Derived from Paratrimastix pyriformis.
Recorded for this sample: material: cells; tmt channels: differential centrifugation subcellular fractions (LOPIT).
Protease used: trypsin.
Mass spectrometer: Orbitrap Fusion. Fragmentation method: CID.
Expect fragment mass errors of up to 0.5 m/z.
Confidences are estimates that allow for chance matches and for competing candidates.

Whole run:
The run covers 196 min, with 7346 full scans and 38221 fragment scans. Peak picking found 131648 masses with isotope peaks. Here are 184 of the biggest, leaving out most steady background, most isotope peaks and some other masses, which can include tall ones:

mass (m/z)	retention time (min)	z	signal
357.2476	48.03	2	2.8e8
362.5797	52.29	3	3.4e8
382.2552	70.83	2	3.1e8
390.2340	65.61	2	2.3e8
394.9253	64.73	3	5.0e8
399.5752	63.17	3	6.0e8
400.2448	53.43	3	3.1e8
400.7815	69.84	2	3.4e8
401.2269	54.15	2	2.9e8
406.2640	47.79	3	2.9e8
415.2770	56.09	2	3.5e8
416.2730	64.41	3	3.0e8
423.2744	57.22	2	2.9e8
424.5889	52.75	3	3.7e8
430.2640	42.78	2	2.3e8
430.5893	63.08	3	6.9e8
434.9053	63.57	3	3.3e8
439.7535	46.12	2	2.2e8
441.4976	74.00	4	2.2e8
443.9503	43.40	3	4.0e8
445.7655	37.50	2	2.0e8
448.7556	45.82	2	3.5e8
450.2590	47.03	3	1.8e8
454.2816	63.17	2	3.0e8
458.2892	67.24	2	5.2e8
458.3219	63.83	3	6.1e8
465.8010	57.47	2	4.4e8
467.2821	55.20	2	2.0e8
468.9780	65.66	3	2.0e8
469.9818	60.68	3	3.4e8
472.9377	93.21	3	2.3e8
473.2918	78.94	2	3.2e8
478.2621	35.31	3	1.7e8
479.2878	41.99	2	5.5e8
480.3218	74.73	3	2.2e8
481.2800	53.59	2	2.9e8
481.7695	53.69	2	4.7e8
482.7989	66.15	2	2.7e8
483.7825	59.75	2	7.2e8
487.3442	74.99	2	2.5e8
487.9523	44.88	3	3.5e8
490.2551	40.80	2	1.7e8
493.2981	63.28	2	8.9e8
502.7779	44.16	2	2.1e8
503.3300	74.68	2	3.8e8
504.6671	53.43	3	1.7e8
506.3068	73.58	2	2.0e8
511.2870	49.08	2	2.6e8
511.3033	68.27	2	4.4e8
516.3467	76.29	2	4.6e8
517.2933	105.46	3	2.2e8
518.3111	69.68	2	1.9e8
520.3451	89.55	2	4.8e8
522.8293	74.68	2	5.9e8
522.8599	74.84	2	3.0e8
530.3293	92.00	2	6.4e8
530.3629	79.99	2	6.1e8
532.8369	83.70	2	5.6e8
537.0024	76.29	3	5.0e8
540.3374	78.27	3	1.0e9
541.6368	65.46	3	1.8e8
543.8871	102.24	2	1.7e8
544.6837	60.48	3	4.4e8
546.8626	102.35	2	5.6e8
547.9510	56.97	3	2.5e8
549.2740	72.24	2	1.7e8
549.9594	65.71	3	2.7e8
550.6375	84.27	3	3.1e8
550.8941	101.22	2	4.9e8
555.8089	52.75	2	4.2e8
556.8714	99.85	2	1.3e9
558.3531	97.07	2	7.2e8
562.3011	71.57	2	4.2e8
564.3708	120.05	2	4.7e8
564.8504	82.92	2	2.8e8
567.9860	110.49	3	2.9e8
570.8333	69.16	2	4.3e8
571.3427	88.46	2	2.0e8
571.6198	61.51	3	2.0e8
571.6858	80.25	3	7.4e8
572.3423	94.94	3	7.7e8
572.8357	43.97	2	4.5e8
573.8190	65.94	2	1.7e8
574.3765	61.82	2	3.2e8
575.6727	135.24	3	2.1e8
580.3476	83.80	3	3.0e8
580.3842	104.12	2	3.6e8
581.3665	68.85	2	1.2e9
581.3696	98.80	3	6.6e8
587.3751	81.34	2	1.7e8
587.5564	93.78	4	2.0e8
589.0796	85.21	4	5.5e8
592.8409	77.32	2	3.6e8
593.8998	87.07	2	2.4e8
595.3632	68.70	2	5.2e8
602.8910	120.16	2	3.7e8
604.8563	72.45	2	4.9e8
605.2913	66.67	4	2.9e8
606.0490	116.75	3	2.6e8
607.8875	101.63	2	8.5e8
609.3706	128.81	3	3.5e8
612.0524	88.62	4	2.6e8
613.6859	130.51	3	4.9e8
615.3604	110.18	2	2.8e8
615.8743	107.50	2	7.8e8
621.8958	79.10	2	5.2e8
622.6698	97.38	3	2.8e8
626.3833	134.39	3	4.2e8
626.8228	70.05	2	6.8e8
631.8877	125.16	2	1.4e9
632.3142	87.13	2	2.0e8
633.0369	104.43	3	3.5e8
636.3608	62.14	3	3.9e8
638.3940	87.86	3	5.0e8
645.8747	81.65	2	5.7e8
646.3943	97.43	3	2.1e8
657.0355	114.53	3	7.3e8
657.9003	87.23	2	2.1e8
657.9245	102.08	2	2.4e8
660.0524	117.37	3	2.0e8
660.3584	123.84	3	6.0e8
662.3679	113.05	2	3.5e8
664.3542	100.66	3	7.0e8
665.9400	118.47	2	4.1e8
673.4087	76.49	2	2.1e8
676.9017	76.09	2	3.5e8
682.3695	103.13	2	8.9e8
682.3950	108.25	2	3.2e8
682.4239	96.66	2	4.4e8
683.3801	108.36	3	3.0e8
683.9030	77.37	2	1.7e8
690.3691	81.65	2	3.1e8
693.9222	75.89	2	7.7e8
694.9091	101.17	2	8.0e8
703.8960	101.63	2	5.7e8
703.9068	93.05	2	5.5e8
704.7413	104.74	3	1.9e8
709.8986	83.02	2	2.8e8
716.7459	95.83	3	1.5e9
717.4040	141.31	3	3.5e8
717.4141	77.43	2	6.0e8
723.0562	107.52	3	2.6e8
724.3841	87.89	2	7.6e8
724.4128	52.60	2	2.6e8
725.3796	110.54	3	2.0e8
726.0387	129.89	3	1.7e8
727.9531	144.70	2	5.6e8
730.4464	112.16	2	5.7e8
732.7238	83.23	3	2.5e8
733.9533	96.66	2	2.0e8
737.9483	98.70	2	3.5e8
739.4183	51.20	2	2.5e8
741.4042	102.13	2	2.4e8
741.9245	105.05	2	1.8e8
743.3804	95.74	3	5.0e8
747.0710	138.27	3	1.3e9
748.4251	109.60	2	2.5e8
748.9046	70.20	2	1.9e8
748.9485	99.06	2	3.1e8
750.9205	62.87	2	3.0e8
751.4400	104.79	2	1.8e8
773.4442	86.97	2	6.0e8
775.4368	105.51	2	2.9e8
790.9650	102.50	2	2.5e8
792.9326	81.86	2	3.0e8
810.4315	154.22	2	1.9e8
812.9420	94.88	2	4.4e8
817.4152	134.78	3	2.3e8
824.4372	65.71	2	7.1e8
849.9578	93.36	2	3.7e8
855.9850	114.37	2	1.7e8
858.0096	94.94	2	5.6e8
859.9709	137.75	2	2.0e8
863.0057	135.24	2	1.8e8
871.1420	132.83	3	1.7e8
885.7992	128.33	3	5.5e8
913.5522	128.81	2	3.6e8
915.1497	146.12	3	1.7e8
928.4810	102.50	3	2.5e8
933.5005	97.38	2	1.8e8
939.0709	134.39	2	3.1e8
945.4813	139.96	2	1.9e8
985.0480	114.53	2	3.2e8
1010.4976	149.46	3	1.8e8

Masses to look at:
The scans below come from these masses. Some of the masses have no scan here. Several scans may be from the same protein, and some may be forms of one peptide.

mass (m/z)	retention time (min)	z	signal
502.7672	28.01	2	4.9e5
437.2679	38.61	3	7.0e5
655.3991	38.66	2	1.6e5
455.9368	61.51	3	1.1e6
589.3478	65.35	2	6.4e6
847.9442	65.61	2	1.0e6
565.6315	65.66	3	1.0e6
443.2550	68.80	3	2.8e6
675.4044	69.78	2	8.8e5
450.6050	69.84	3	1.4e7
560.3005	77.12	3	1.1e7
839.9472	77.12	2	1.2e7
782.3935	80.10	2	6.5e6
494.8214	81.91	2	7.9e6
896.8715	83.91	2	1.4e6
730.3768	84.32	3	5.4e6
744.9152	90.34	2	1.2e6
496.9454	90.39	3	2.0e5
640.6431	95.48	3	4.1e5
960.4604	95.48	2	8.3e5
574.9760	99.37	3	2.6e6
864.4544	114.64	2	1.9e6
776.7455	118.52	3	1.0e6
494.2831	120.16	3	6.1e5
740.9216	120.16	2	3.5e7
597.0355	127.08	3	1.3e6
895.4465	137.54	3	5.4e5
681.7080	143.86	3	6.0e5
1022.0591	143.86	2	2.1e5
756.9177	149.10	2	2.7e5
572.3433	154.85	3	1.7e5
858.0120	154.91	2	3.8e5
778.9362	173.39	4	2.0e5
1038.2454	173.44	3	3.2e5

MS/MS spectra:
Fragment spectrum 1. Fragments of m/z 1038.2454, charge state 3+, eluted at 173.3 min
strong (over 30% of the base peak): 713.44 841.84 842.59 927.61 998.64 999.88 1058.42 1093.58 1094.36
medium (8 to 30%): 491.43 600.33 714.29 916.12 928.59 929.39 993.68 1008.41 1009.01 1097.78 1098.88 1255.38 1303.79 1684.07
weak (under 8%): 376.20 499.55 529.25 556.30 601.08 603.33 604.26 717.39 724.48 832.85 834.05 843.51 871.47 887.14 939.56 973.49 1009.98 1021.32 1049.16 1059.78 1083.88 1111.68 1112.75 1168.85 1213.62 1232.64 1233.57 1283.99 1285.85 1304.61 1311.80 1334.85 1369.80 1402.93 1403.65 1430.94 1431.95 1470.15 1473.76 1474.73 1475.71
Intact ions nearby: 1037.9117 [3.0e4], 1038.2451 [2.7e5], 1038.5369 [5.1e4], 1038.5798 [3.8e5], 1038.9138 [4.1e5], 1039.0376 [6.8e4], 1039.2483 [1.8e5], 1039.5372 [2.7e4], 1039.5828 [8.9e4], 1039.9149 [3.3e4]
Likeliest peptide: [+229.1629]-VEAALPETATQENVFDAVAPLLIDK[+229.1629], near certain, 99%
Marked peaks: 376.20 is y1; 491.43 is y2; 604.26 is y3; 717.39 is y4; 927.61 is y6; 998.64 is y7; 1097.78 is y8; 1168.85 is y9; 1430.94 is y11; 887.14 is y14^2; 529.25 is b3; 600.33 is b4; 713.44 is b5; 939.56 is b7; 1111.68 is b9; 841.84 is b14^2; 1008.41 is b17^2; 1058.42 is b18^2; 1255.38 is b22^2; 1311.80 is b23^2; 1049.16 is b18-18^2; 1093.58 is b19^2 or b9-18; 714.29 is b5 13C; 928.59 is y6 13C; 1098.88 is y8 13C; 1431.95 is y11 13C

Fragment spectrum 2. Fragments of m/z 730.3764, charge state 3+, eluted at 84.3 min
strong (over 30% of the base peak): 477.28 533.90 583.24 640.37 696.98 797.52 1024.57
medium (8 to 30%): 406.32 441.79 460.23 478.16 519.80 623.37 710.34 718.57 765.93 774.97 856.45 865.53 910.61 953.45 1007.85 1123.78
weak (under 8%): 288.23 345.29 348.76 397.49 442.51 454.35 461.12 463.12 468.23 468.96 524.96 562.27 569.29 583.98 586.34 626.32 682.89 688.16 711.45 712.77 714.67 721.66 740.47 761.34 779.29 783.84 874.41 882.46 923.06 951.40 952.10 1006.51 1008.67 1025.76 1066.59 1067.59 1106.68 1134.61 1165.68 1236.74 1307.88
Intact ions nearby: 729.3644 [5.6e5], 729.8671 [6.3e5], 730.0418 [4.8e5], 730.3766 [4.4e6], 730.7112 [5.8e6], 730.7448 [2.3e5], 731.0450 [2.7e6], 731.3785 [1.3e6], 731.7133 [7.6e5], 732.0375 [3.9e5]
Likeliest peptide: [+229.1629]-SHNQDAAIVNLSSYN[+0.9840]GIR, near certain, 99%
Marked peaks: 288.23 is y2; 345.29 is y3; 460.23 is y4; 623.37 is y5; 710.34 is y6; 797.52 is y7; 910.61 is y8; 1024.57 is y9; 1123.78 is y10; 1236.74 is y11; 1307.88 is y12; 454.35 is b2; 348.76 is b4^2; 406.32 is b5^2; 882.46 is b6; 441.79 is b6^2; 953.45 is b7; 477.28 is b7^2; 1066.59 is b8; 533.90 is b8^2; 1165.68 is b9; 583.24 is b9^2; 640.37 is b10^2; 696.98 is b11^2; 740.47 is b12^2; 923.06 is b15^2; 1007.85 is b17^2; 1006.51 is y9-18; 774.97 is b13-18^2; 856.45 is b14-18^2; 865.53 is b14^2 or b6-17; 461.12 is y4 13C; 711.45 is y6 13C; 1025.76 is y9 13C; 1067.59 is b8 13C

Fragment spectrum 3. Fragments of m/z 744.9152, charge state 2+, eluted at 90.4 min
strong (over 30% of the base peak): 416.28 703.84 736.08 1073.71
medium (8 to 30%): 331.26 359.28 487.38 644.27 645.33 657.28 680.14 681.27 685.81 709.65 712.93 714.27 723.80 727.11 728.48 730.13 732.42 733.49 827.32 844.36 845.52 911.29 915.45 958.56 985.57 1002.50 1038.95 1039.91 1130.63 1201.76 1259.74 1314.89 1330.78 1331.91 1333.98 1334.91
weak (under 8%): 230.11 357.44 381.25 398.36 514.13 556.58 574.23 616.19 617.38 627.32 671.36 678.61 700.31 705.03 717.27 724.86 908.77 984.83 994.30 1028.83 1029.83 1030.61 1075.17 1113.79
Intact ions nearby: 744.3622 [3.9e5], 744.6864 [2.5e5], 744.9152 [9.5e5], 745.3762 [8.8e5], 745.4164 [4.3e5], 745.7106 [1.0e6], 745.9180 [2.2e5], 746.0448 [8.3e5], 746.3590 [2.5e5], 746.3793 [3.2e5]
Likeliest peptide: [+229.1629]-EQSASIIDQLR, near certain, 99%
Marked peaks: 416.28 is y3; 644.27 is y5; 844.36 is y7; 915.45 is y8; 1002.50 is y9; 1130.63 is y10; 359.28 is b1; 487.38 is b2; 574.23 is b3; 645.33 is b4; 732.42 is b5; 845.52 is b6; 958.56 is b7; 1073.71 is b8; 1201.76 is b9; 1314.89 is b10; 398.36 is y3-18; 514.13 is y4-17; 985.57 is y9-17; 1113.79 is y10-17; 714.27 is b5-18; 331.26 is a1; 617.38 is a4; 827.32 is b6-18 or y7-17; 736.08 is p-18^2; 733.49 is b5 13C

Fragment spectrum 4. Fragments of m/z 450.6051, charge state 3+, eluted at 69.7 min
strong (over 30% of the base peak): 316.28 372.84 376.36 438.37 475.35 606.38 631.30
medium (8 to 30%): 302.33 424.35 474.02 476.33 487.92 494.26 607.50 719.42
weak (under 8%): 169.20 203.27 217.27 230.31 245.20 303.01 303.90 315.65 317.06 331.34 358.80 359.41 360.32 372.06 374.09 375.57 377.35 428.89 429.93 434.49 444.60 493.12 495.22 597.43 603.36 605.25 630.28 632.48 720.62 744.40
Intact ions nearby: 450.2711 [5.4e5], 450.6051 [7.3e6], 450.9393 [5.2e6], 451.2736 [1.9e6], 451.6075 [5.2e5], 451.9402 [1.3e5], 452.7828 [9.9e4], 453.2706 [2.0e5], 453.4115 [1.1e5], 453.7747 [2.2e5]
Likeliest peptide: [+229.1629]-TYHLMVK[+229.1629], near certain, 99%
Marked peaks: 376.36 is y1; 475.35 is y2; 606.38 is y3; 303.90 is y3^2; 719.42 is y4; 360.32 is y4^2; 494.26 is b2; 631.30 is b3; 316.28 is b3^2; 744.40 is b4; 372.84 is b4^2; 438.37 is b5^2; 487.92 is b6^2; 603.36 is a3; 444.60 is p-18^3; 377.35 is y1 13C; 476.33 is y2 13C; 495.22 is b2 13C; 607.50 is y3 13C; 632.48 is b3 13C

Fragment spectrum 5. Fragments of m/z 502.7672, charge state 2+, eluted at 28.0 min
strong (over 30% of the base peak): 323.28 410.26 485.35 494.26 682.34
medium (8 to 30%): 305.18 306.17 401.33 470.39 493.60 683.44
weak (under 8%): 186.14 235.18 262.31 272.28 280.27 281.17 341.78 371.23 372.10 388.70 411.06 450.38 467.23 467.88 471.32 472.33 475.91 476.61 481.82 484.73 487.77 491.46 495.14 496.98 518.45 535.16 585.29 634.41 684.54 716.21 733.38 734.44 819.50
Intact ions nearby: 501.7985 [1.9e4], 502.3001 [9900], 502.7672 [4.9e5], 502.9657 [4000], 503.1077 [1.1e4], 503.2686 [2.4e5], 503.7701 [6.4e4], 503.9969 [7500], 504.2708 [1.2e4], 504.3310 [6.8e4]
Likeliest peptide: ANHPDVVPR, near certain, 99%
Marked peaks: 272.28 is y2; 371.23 is y3; 470.39 is y4; 585.29 is y5; 682.34 is y6; 341.78 is y6^2; 819.50 is y7; 410.26 is y7^2; 467.23 is y8^2; 323.28 is b3; 535.16 is b5; 634.41 is b6; 733.38 is b7; 401.33 is y7-18^2; 305.18 is b3-18; 494.26 is p-18^2; 471.32 is y4 13C; 683.44 is y6 13C; 734.44 is b7 13C

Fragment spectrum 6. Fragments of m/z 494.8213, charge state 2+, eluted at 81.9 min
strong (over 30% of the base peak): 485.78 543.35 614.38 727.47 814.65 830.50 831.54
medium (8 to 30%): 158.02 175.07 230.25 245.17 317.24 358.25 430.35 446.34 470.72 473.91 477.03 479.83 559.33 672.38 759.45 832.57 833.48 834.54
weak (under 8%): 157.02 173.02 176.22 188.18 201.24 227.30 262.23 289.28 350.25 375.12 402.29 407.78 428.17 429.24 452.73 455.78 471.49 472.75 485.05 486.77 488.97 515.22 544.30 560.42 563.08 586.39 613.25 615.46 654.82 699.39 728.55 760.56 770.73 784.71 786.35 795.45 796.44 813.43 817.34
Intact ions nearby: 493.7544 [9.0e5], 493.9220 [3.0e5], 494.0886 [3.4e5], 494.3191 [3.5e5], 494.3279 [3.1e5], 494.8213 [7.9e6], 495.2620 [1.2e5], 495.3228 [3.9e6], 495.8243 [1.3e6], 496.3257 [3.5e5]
Likeliest peptide: [+229.1629]-SLIALSR, very likely, 95%
Marked peaks: 175.07 is y1; 262.23 is y2; 375.12 is y3; 446.34 is y4; 559.33 is y5; 672.38 is y6; 317.24 is b1; 430.35 is b2; 543.35 is b3; 614.38 is b4; 727.47 is b5; 814.65 is b6; 158.02 is y1-17; 245.17 is y2-17; 358.25 is y3-17; 429.24 is y4-17; 796.44 is b6-18; 289.28 is a1; 402.29 is a2; 485.78 is p-18^2; 544.30 is b3 13C; 560.42 is y5 13C; 615.46 is b4 13C; 728.55 is b5 13C

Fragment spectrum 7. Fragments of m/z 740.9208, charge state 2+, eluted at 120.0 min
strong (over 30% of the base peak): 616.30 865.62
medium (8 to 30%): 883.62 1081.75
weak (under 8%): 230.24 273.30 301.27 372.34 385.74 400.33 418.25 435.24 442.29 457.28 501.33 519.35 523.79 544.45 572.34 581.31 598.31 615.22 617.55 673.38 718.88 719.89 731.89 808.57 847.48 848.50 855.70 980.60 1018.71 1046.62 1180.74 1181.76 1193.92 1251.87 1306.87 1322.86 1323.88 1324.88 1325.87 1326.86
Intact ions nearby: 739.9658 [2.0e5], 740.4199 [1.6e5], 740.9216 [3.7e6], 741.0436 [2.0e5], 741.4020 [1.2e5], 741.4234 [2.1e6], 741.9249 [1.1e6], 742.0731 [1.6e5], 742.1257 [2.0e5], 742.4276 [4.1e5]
Likeliest peptide: [+229.1629]-AVTDGPLYFIR, near certain, 99%
Marked peaks: 808.57 is y6; 865.62 is y7; 980.60 is y8; 1081.75 is y9; 1180.74 is y10; 301.27 is b1; 400.33 is b2; 501.33 is b3; 616.30 is b4; 673.38 is b5; 883.62 is b7; 1046.62 is b8; 1193.92 is b9; 1306.87 is b10; 848.50 is y7-17; 273.30 is a1; 372.34 is a2; 731.89 is p-18^2; 1181.76 is y10 13C

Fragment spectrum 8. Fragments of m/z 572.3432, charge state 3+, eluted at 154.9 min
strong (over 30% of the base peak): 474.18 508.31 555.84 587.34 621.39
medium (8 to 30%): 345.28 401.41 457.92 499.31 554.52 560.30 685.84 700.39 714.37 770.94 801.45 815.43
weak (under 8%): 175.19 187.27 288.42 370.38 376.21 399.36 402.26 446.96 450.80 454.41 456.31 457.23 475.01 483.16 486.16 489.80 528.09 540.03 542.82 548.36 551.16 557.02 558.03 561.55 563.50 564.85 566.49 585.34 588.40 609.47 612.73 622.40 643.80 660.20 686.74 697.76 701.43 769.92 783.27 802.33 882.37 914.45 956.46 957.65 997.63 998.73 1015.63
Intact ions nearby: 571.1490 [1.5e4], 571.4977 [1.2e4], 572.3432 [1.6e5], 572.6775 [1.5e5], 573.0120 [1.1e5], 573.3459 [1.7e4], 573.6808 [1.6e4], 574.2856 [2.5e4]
Likeliest peptide: [+229.1629]-ILETEVTLLEGLR, near certain, 99%
Marked peaks: 175.19 is y1; 345.28 is y3; 474.18 is y4; 587.34 is y5; 700.39 is y6; 801.45 is y7; 401.41 is y7^2; 450.80 is y8^2; 585.34 is b3; 815.43 is b5; 914.45 is b6; 457.92 is b6^2; 1015.63 is b7; 508.31 is b7^2; 621.39 is b9^2; 685.84 is b10^2; 714.37 is b11^2; 770.94 is b12^2; 457.23 is y4-17; 499.31 is b7-18^2; 555.84 is b8-18^2; 475.01 is y4 13C; 588.40 is y5 13C; 701.43 is y6 13C; 802.33 is y7 13C

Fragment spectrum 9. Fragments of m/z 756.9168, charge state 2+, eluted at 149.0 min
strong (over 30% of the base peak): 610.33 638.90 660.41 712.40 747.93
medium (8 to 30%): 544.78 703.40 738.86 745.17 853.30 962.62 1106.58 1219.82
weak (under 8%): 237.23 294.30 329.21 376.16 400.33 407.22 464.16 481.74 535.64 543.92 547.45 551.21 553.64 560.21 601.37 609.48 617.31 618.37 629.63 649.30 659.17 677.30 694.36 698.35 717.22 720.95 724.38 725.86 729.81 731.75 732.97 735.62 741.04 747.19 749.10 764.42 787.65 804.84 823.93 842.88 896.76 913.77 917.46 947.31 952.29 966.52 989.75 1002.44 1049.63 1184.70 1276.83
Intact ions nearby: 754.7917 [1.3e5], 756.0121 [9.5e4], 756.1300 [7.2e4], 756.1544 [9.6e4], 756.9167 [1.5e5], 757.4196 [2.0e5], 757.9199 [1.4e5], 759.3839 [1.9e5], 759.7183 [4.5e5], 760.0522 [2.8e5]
Likeliest peptide: [+229.1629]-VAFISGGTSGIGFA, near certain, 99%
Marked peaks: 237.23 is y2; 294.30 is y3; 407.22 is y4; 464.16 is y5; 551.21 is y6; 853.30 is y10; 966.52 is y11; 1184.70 is y13; 329.21 is b1; 400.33 is b2; 547.45 is b3; 660.41 is b4; 962.62 is b8; 1049.63 is b9; 1106.58 is b10; 1219.82 is b11; 1276.83 is b12; 747.93 is p-18^2

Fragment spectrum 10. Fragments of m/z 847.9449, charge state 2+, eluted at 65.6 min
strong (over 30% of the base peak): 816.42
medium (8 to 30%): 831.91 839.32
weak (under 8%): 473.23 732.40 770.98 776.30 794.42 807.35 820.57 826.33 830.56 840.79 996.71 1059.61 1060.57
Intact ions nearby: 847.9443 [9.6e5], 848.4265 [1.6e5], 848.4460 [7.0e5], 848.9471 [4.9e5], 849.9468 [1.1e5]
Likeliest peptide: [+229.1629]-ATAYGTM[+15.9949]YGASK[+229.1629], very likely, 90%
Marked peaks: 794.42 is b6

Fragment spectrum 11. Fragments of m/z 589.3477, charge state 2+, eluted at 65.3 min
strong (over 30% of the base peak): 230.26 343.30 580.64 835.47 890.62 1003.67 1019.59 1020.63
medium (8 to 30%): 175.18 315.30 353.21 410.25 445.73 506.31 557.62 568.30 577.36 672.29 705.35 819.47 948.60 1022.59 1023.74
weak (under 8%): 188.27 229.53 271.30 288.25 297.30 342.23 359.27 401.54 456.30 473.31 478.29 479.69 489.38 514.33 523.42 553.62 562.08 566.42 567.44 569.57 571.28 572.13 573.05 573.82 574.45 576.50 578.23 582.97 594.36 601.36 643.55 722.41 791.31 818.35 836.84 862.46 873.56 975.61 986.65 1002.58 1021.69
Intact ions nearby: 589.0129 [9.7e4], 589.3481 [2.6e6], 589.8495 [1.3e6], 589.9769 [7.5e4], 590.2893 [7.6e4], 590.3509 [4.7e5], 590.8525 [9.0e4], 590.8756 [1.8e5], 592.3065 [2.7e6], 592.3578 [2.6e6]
Likeliest peptide: [+229.1629]-IYAQNAIR, near certain, 99%
Marked peaks: 175.18 is y1; 288.25 is y2; 359.27 is y3; 473.31 is y4; 601.36 is y5; 672.29 is y6; 835.47 is y7; 343.30 is b1; 506.31 is b2; 577.36 is b3; 705.35 is b4; 819.47 is b5; 890.62 is b6; 1003.67 is b7; 342.23 is y3-17; 456.30 is y4-17; 818.35 is y7-17; 873.56 is b6-17; 986.65 is b7-17; 315.30 is a1; 478.29 is a2; 975.61 is a7; 580.64 is p-18^2; 578.23 is b3 13C

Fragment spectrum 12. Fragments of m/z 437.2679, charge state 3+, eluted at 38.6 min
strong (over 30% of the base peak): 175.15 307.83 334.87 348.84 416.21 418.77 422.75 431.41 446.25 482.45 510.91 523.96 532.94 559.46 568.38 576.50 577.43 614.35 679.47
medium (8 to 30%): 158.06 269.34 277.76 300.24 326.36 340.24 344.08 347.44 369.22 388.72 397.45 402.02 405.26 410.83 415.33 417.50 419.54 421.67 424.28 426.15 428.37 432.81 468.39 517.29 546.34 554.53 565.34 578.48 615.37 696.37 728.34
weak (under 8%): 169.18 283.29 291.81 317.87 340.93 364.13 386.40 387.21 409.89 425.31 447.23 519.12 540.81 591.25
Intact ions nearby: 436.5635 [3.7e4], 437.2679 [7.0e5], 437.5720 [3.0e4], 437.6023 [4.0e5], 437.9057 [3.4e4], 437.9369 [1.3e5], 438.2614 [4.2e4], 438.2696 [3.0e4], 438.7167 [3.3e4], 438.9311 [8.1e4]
Likeliest peptide: [+229.1629]-RPVNPAVTAR, near certain, 99%
Marked peaks: 175.15 is y1; 446.25 is y4; 517.29 is y5; 614.35 is y6; 307.83 is y6^2; 728.34 is y7; 386.40 is b1; 291.81 is b3^2; 696.37 is b4; 348.84 is b4^2; 397.45 is b5^2; 432.81 is b6^2; 482.45 is b7^2; 532.94 is b8^2; 568.38 is b9^2; 158.06 is y1-17; 565.34 is b3-17; 431.41 is p-18^3; 447.23 is y4 13C; 615.37 is y6 13C

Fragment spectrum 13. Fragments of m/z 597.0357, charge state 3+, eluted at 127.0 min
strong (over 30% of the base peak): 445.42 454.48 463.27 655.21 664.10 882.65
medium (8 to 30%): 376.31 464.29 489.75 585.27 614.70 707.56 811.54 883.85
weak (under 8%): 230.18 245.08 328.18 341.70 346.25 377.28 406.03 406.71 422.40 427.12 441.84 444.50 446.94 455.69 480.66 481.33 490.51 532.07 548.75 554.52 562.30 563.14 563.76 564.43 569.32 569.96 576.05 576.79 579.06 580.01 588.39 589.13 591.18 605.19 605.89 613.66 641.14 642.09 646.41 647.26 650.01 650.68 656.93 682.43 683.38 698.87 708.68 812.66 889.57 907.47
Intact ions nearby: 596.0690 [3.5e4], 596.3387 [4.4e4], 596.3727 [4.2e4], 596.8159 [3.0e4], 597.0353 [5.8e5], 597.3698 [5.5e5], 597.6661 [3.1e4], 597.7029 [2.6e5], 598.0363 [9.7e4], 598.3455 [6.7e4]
Likeliest peptide: [+229.1629]-LLLIEAPM[+15.9949]TVSK[+229.1629], near certain, 99%
Marked peaks: 376.31 is y1; 463.27 is y2; 562.30 is y3; 454.48 is y6^2; 489.75 is y7^2; 682.43 is b4; 811.54 is b5; 882.65 is b6; 614.70 is b9^2; 664.10 is b10^2; 707.56 is b11^2; 655.21 is b10-18^2; 445.42 is y6-18^2 or y2-18; 591.18 is p-18^3; 377.28 is y1 13C; 464.29 is y2 13C; 563.14 is y3 13C; 683.38 is b4 13C; 812.66 is b5 13C

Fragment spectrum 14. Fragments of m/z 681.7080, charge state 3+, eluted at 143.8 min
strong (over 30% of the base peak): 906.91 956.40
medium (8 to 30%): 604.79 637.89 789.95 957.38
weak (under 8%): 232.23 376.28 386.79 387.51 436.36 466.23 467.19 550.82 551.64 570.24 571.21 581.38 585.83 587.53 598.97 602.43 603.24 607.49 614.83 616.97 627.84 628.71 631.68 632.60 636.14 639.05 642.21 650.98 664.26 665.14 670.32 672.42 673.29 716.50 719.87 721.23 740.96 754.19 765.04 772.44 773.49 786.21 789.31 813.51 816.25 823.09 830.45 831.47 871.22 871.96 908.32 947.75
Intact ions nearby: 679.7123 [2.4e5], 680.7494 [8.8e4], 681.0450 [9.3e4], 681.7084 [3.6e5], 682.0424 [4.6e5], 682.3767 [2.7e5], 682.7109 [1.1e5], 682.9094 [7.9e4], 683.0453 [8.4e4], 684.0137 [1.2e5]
Likeliest peptide: [+229.1629]-STIAAVVNDLGGLHYAVN, near certain, 99%
Marked peaks: 232.23 is y2; 466.23 is y4; 603.24 is y5; 830.45 is y8; 673.29 is b5; 772.44 is b6; 550.82 is b9^2; 607.49 is b10^2; 664.26 is b12^2; 871.22 is b15^2; 906.91 is b16^2; 956.40 is b17^2; 467.19 is y4 13C; 831.47 is y8 13C

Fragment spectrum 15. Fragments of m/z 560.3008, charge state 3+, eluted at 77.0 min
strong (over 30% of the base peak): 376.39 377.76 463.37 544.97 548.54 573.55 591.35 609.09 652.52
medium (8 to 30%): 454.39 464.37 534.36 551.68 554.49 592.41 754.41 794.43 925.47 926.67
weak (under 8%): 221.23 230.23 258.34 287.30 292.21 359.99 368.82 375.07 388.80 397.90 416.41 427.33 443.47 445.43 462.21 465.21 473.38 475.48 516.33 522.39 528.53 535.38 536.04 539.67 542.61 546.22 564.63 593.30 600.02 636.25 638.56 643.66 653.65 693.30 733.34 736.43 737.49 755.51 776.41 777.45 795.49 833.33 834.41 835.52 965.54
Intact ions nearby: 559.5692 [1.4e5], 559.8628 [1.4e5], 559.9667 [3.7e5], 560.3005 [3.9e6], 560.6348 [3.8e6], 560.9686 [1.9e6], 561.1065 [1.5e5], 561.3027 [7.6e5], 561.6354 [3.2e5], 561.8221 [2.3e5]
Likeliest peptide: [+229.1629]-ATAYGTMYGASK[+229.1629], near certain, 99%
Marked peaks: 376.39 is y1; 534.36 is y3; 591.35 is y4; 754.41 is y5; 377.76 is y5^2; 443.47 is y6^2; 473.38 is b3; 636.25 is b4; 693.30 is b5; 794.43 is b6; 397.90 is b6^2; 925.47 is b7; 544.97 is b8^2; 573.55 is b9^2; 609.09 is b10^2; 652.52 is b11^2; 516.33 is y3-18; 736.43 is y5-18; 776.41 is b6-18; 388.80 is b6-18^2; 454.39 is b7-18^2; 463.37 is y2 or b7^2; 554.49 is p-18^3; 535.38 is y3 13C; 592.41 is y4 13C; 737.49 is y5-18 13C; 755.51 is y5 13C; 777.45 is b6-18 13C; 795.49 is b6 13C; 926.67 is b7 13C

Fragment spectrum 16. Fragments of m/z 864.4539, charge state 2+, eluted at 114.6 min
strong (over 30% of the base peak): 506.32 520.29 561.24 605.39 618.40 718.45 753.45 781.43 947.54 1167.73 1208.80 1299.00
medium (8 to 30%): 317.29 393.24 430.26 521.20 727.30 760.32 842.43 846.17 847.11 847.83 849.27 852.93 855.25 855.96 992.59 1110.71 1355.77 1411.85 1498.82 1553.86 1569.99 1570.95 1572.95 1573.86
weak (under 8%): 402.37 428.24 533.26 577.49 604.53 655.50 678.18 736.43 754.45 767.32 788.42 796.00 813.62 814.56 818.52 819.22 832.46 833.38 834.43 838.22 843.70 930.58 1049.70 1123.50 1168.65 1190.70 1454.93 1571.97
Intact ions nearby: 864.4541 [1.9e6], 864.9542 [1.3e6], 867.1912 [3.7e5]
Likeliest peptide: [+229.1629]-SLMGYPNTDFVVR, near certain, 99%
Marked peaks: 520.29 is y4; 736.43 is y6; 947.54 is y8; 1110.71 is y9; 1167.73 is y10; 1299.00 is y11; 1411.85 is y12; 317.29 is b1; 430.26 is b2; 561.24 is b3; 618.40 is b4; 781.43 is b5; 992.59 is b7; 1208.80 is b9; 1355.77 is b10; 1454.93 is b11; 1553.86 is b12; 832.46 is y7-18; 930.58 is y8-17; 1190.70 is b9-18; 402.37 is a2; 533.26 is a3; 753.45 is a5; 521.20 is y4 13C; 1168.65 is y10 13C

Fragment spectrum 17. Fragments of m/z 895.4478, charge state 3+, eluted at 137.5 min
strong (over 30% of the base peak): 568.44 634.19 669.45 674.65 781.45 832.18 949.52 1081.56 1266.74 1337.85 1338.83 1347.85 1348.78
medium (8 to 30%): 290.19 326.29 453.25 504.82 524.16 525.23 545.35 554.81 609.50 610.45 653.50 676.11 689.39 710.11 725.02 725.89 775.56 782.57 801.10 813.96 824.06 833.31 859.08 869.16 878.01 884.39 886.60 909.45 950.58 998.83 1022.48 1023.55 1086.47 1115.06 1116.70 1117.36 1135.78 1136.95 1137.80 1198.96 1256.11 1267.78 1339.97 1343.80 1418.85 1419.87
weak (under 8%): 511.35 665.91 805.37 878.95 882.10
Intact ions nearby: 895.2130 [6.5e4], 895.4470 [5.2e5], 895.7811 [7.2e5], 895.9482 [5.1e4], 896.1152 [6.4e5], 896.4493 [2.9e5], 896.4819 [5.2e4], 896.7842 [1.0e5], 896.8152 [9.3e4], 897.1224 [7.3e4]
Likeliest peptide: [+229.1629]-TTIGSPYWMAPEVIQQEAYDR, near certain, 99%
Marked peaks: 290.19 is y2; 453.25 is y3; 524.16 is y4; 653.50 is y5; 781.45 is y6; 909.45 is y7; 1022.48 is y8; 1347.85 is y11; 674.65 is y11^2; 1418.85 is y12; 710.11 is y12^2; 775.56 is y13^2; 998.83 is y16^2; 545.35 is b3; 689.39 is b5; 949.52 is b7; 1135.78 is b8; 568.44 is b8^2; 1266.74 is b9; 634.19 is b9^2; 1337.85 is b10; 669.45 is b10^2; 832.18 is b13^2; 1116.70 is b18^2; 950.58 is b7 13C; 1023.55 is y8 13C; 1136.95 is b8 13C; 1267.78 is b9 13C; 1338.83 is b10 13C; 1348.78 is y11 13C; 1419.87 is y12 13C

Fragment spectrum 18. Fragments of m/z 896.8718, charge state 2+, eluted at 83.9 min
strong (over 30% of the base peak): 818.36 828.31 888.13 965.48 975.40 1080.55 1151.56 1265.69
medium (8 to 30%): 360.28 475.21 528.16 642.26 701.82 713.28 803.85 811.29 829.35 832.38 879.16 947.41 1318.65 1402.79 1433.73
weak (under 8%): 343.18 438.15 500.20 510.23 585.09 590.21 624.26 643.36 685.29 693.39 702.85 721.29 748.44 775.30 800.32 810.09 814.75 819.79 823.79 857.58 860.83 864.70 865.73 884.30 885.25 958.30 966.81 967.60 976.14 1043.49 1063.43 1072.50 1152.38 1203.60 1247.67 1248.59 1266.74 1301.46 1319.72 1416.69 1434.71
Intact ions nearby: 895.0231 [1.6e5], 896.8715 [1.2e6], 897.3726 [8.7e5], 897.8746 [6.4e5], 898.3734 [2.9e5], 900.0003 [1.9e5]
Likeliest peptide: [+42.0106]-SGGFHNADFPMDDQGR, near certain, 99%
Marked peaks: 360.28 is y3; 475.21 is y4; 590.21 is y5; 721.29 is y6; 818.36 is y7; 965.48 is y8; 1080.55 is y9; 1151.56 is y10; 1265.69 is y11; 1402.79 is y12; 701.82 is y12^2; 803.85 is y14^2; 832.38 is y15^2; 528.16 is b5; 642.26 is b6; 713.28 is b7; 828.31 is b8; 975.40 is b9; 1072.50 is b10; 1203.60 is b11; 1318.65 is b12; 1433.73 is b13; 343.18 is y3-17; 1063.43 is y9-17; 1247.67 is y11-18; 1248.59 is y11-17; 510.23 is b5-18; 624.26 is b6-18; 811.29 is b8-17; 958.30 is b9-17; 1301.46 is b12-17; 1416.69 is b13-17; 500.20 is a5; 685.29 is a7; 947.41 is y8-18 or a9; 888.13 is p-18^2; 643.36 is b6 13C; 829.35 is b8 13C; 1152.38 is y10 13C; 1266.74 is y11 13C; 1319.72 is b12 13C; 1434.71 is b13 13C

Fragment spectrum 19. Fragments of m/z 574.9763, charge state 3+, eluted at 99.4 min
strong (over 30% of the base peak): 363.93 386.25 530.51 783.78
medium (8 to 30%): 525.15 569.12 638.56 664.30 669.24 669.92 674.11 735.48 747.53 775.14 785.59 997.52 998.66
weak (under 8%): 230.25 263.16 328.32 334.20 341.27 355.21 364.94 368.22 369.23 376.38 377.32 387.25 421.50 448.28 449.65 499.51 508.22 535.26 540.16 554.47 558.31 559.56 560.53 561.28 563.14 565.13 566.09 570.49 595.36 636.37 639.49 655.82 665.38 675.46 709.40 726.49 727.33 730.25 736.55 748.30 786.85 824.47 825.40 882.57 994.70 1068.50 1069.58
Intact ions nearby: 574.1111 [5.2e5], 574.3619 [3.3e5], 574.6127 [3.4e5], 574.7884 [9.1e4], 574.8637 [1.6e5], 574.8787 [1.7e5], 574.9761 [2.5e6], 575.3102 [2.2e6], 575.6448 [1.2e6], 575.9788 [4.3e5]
Likeliest peptide: [+229.1629]-FASEAFDALRPGGR, near certain, 99%
Marked peaks: 386.25 is y4; 726.49 is y7; 363.93 is y7^2; 530.51 is y10^2; 638.56 is y12^2; 674.11 is y13^2; 377.32 is b1; 448.28 is b2; 664.30 is b4; 735.48 is b5; 882.57 is b6; 997.52 is b7; 1068.50 is b8; 669.24 is b10^2; 775.14 is b13^2; 369.23 is y4-17; 824.47 is y8-17; 569.12 is p-18^3; 387.25 is y4 13C; 665.38 is b4 13C; 736.55 is b5 13C; 825.40 is y8-17 13C; 998.66 is b7 13C; 1069.58 is b8 13C

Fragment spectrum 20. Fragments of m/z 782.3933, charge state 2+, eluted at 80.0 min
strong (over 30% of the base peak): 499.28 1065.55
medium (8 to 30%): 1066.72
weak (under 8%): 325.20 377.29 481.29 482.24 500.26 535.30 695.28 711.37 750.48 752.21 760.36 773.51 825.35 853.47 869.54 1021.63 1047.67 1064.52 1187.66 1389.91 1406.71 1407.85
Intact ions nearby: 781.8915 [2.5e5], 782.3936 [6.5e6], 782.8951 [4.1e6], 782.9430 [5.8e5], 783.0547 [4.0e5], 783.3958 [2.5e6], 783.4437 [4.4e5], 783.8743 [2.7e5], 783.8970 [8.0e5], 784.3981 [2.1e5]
Likeliest peptide: [+229.1629]-FGTC[+57.0215]GTPDPNLR, near certain, 99%
Marked peaks: 499.28 is y4; 711.37 is y6; 1187.66 is y11; 377.29 is b1; 853.47 is b6; 1065.55 is b8; 482.24 is y4-17; 1047.67 is b8-18; 773.51 is p-18^2; 500.26 is y4 13C; 1066.72 is b8 13C

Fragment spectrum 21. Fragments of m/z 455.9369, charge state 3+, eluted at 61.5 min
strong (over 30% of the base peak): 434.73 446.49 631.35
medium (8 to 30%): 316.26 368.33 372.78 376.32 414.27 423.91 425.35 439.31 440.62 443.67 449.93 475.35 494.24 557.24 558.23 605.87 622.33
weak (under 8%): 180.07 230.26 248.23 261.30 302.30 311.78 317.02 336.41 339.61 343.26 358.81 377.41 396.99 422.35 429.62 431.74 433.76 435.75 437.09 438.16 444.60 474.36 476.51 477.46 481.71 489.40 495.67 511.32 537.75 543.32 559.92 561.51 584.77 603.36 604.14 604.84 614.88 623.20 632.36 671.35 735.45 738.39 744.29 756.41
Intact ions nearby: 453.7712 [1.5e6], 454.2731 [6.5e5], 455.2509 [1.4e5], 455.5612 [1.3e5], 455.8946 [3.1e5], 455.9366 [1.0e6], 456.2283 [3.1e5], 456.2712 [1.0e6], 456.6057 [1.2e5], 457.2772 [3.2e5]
Compared with scan 4, the neutral mass is about 16.00 Da heavier. Recurring here: scan 4's b2, b3, b3^2, b4^2, y1 and y2. Moved by the same mass, divided by the ion's charge: scan 4's b5^2 to 446.49, y3 to 622.33, y4 to 735.45, y4^2 to 368.33.
Likeliest peptide: [+229.1629]-TYHLM[+15.9949]VK[+229.1629], very likely, 95%
Marked peaks: 376.32 is y1; 475.35 is y2; 622.33 is y3; 735.45 is y4; 368.33 is y4^2; 494.24 is b2; 631.35 is b3; 316.26 is b3^2; 372.78 is b4^2; 446.49 is b5^2; 603.36 is a3; 449.93 is p-18^3; 377.41 is y1 13C; 476.51 is y2 13C; 623.20 is y3 13C; 632.36 is b3 13C

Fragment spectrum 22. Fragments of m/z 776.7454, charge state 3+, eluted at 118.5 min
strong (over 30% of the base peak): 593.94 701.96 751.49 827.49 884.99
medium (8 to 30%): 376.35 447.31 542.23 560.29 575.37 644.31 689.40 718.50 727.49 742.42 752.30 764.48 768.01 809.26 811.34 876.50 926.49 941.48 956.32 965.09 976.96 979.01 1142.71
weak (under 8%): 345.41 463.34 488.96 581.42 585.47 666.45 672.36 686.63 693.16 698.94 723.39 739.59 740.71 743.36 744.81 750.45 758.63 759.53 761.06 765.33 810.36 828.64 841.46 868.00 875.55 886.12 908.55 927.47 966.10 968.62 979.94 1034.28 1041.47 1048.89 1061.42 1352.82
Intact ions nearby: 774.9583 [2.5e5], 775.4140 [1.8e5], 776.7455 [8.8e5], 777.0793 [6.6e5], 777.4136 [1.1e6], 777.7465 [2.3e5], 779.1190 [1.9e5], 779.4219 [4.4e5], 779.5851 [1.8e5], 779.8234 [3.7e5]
Likeliest peptide: VNSVC[+57.0215]PGLVDTPLTWNQAK[+229.1629], near certain, 99%
Marked peaks: 376.35 is y1; 447.31 is y2; 575.37 is y3; 689.40 is y4; 345.41 is y4^2; 875.55 is y5; 488.96 is y6^2; 593.94 is y8^2; 644.31 is y9^2; 701.96 is y10^2; 751.49 is y11^2; 884.99 is y14^2; 965.09 is y15^2; 560.29 is b5; 827.49 is b8; 926.49 is b9; 1041.47 is b10; 1142.71 is b11; 1352.82 is b13; 727.49 is b14^2; 941.48 is b17^2; 976.96 is b18^2; 742.42 is y11-18^2; 542.23 is b5-18; 908.55 is b9-18; 718.50 is b14-18^2; 811.34 is b15-18^2; 828.64 is b8 13C; 927.47 is b9 13C

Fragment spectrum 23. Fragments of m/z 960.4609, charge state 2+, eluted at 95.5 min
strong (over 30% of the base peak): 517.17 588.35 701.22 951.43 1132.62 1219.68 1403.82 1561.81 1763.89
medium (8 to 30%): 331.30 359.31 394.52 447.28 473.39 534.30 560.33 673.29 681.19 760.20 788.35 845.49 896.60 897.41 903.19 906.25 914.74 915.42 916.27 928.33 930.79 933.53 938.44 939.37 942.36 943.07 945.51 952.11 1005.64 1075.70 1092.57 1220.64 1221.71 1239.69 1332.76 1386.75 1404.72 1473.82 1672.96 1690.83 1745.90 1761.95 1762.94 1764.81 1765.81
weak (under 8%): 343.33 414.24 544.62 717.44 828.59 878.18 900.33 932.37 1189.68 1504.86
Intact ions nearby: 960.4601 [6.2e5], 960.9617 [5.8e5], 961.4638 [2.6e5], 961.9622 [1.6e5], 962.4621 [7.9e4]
Likeliest peptide: [+229.1629]-EGTALSGC[+57.0215]SFFSSQGR, near certain, 99%
Marked peaks: 447.28 is y4; 534.30 is y5; 681.19 is y6; 828.59 is y7; 915.42 is y8; 1075.70 is y9; 1132.62 is y10; 1219.68 is y11; 1332.76 is y12; 1403.82 is y13; 1504.86 is y14; 1561.81 is y15; 359.31 is b1; 517.17 is b3; 588.35 is b4; 701.22 is b5; 788.35 is b6; 845.49 is b7; 1005.64 is b8; 1092.57 is b9; 1239.69 is b10; 1386.75 is b11; 1473.82 is b12; 1745.90 is b15; 343.33 is y3-17; 897.41 is y8-18; 1221.71 is b10-18; 331.30 is a1; 560.33 is a4; 951.43 is p-18^2; 916.27 is y8 13C; 1220.64 is y11 13C; 1404.72 is y13 13C

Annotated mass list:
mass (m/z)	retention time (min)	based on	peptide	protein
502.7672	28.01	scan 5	ANHPDVVPR	Phosphorylase superfamily protein (A0ABQ8UQ64)
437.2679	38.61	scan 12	[+229.1629]-RPVNPAVTAR	Kinesin motor domain (A0ABQ8UN92)
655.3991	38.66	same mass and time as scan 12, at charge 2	[+229.1629]-RPVNPAVTAR	Kinesin motor domain (A0ABQ8UN92)
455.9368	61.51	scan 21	[+229.1629]-TYHLM[+15.9949]VK[+229.1629]	Phosphorylase superfamily protein (A0ABQ8UQ64)
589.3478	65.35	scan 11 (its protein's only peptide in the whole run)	[+229.1629]-IYAQNAIR	Charged multivesicular body protein 1 (A0ABQ8UG87) (rests on one peptide)
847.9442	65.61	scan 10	[+229.1629]-ATAYGTM[+15.9949]YGASK[+229.1629]	Oxidoreductase (A0ABQ8U529)
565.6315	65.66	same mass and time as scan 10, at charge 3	[+229.1629]-ATAYGTM[+15.9949]YGASK[+229.1629]	Oxidoreductase (A0ABQ8U529)
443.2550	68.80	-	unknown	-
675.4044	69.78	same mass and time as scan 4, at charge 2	[+229.1629]-TYHLMVK[+229.1629]	Phosphorylase superfamily protein (A0ABQ8UQ64)
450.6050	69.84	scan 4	[+229.1629]-TYHLMVK[+229.1629]	Phosphorylase superfamily protein (A0ABQ8UQ64)
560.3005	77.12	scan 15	[+229.1629]-ATAYGTMYGASK[+229.1629]	Oxidoreductase (A0ABQ8U529)
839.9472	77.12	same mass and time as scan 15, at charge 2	[+229.1629]-ATAYGTMYGASK[+229.1629]	Oxidoreductase (A0ABQ8U529)
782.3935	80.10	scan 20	[+229.1629]-FGTC[+57.0215]GTPDPNLR	Phosphorylase superfamily protein (A0ABQ8UQ64)
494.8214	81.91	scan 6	[+229.1629]-SLIALSR	Serine/threonine-protein kinase 4 (A0ABQ8UKB5)
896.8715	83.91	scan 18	[+42.0106]-SGGFHNADFPMDDQGR	Phosphorylase superfamily protein (A0ABQ8UQ64)
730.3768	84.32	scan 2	[+229.1629]-SHNQDAAIVNLSSYN[+0.9840]GIR	Oxidoreductase (A0ABQ8U529)
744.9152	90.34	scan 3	[+229.1629]-EQSASIIDQLR	Kinesin motor domain (A0ABQ8UN92)
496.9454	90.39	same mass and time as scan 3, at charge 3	[+229.1629]-EQSASIIDQLR	Kinesin motor domain (A0ABQ8UN92)
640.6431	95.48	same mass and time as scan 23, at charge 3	[+229.1629]-EGTALSGC[+57.0215]SFFSSQGR	Phosphorylase superfamily protein (A0ABQ8UQ64)
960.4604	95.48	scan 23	[+229.1629]-EGTALSGC[+57.0215]SFFSSQGR	Phosphorylase superfamily protein (A0ABQ8UQ64)
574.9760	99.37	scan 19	[+229.1629]-FASEAFDALRPGGR	Serine/threonine-protein kinase 4 (A0ABQ8UKB5)
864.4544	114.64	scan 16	[+229.1629]-SLMGYPNTDFVVR	Phosphorylase superfamily protein (A0ABQ8UQ64)
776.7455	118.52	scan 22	VNSVC[+57.0215]PGLVDTPLTWNQAK[+229.1629]	Oxidoreductase (A0ABQ8U529)
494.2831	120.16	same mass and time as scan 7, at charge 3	[+229.1629]-AVTDGPLYFIR	Phosphorylase superfamily protein (A0ABQ8UQ64)
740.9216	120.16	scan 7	[+229.1629]-AVTDGPLYFIR	Phosphorylase superfamily protein (A0ABQ8UQ64)
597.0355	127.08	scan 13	[+229.1629]-LLLIEAPM[+15.9949]TVSK[+229.1629]	Serine/threonine-protein kinase 4 (A0ABQ8UKB5)
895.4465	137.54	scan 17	[+229.1629]-TTIGSPYWMAPEVIQQEAYDR	Serine/threonine-protein kinase 4 (A0ABQ8UKB5)
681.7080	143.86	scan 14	[+229.1629]-STIAAVVNDLGGLHYAVN	Oxidoreductase (A0ABQ8U529)
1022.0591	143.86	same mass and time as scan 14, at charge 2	[+229.1629]-STIAAVVNDLGGLHYAVN	Oxidoreductase (A0ABQ8U529)
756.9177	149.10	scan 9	[+229.1629]-VAFISGGTSGIGFA	Oxidoreductase (A0ABQ8U529)
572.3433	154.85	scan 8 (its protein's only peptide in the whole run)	[+229.1629]-ILETEVTLLEGLR	Cyclin H (A0ABQ8UGF0) (rests on one peptide)
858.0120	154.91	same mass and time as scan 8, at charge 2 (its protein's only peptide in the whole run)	[+229.1629]-ILETEVTLLEGLR	Cyclin H (A0ABQ8UGF0) (rests on one peptide)
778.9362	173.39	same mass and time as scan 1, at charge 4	[+229.1629]-VEAALPETATQENVFDAVAPLLIDK[+229.1629]	Kinesin motor domain (A0ABQ8UN92)
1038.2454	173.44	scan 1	[+229.1629]-VEAALPETATQENVFDAVAPLLIDK[+229.1629]	Kinesin motor domain (A0ABQ8UN92)

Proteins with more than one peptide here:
- Scans 1, 3 and 12: 3 peptides of Kinesin motor domain (PAPYR_3296, A0ABQ8UN92). These scans cover residues 68-92, 385-395 and 465-474 of its 616 residues.
- Scans 2, 9, 10, 14, 15 and 22: 5 peptides of Oxidoreductase (PAPYR_10855, A0ABQ8U529). These scans cover residues 33-46, 103-120, 166-195 and 217-235 of its 308 residues.
- Scans 4, 5, 7, 16, 18, 20, 21 and 23: 7 peptides of Phosphorylase superfamily protein (PAPYR_2358, A0ABQ8UQ64). These scans cover residues 2-24, 77-89, 93-115, 168-176 and 179-194 of its 299 residues.
- Scans 6, 13, 17 and 19: 4 peptides of Serine/threonine-protein kinase 4 (PAPYR_4409, A0ABQ8UKB5). These scans cover residues 173-193, 2339-2345 and 2485-2510 of its 2547 residues.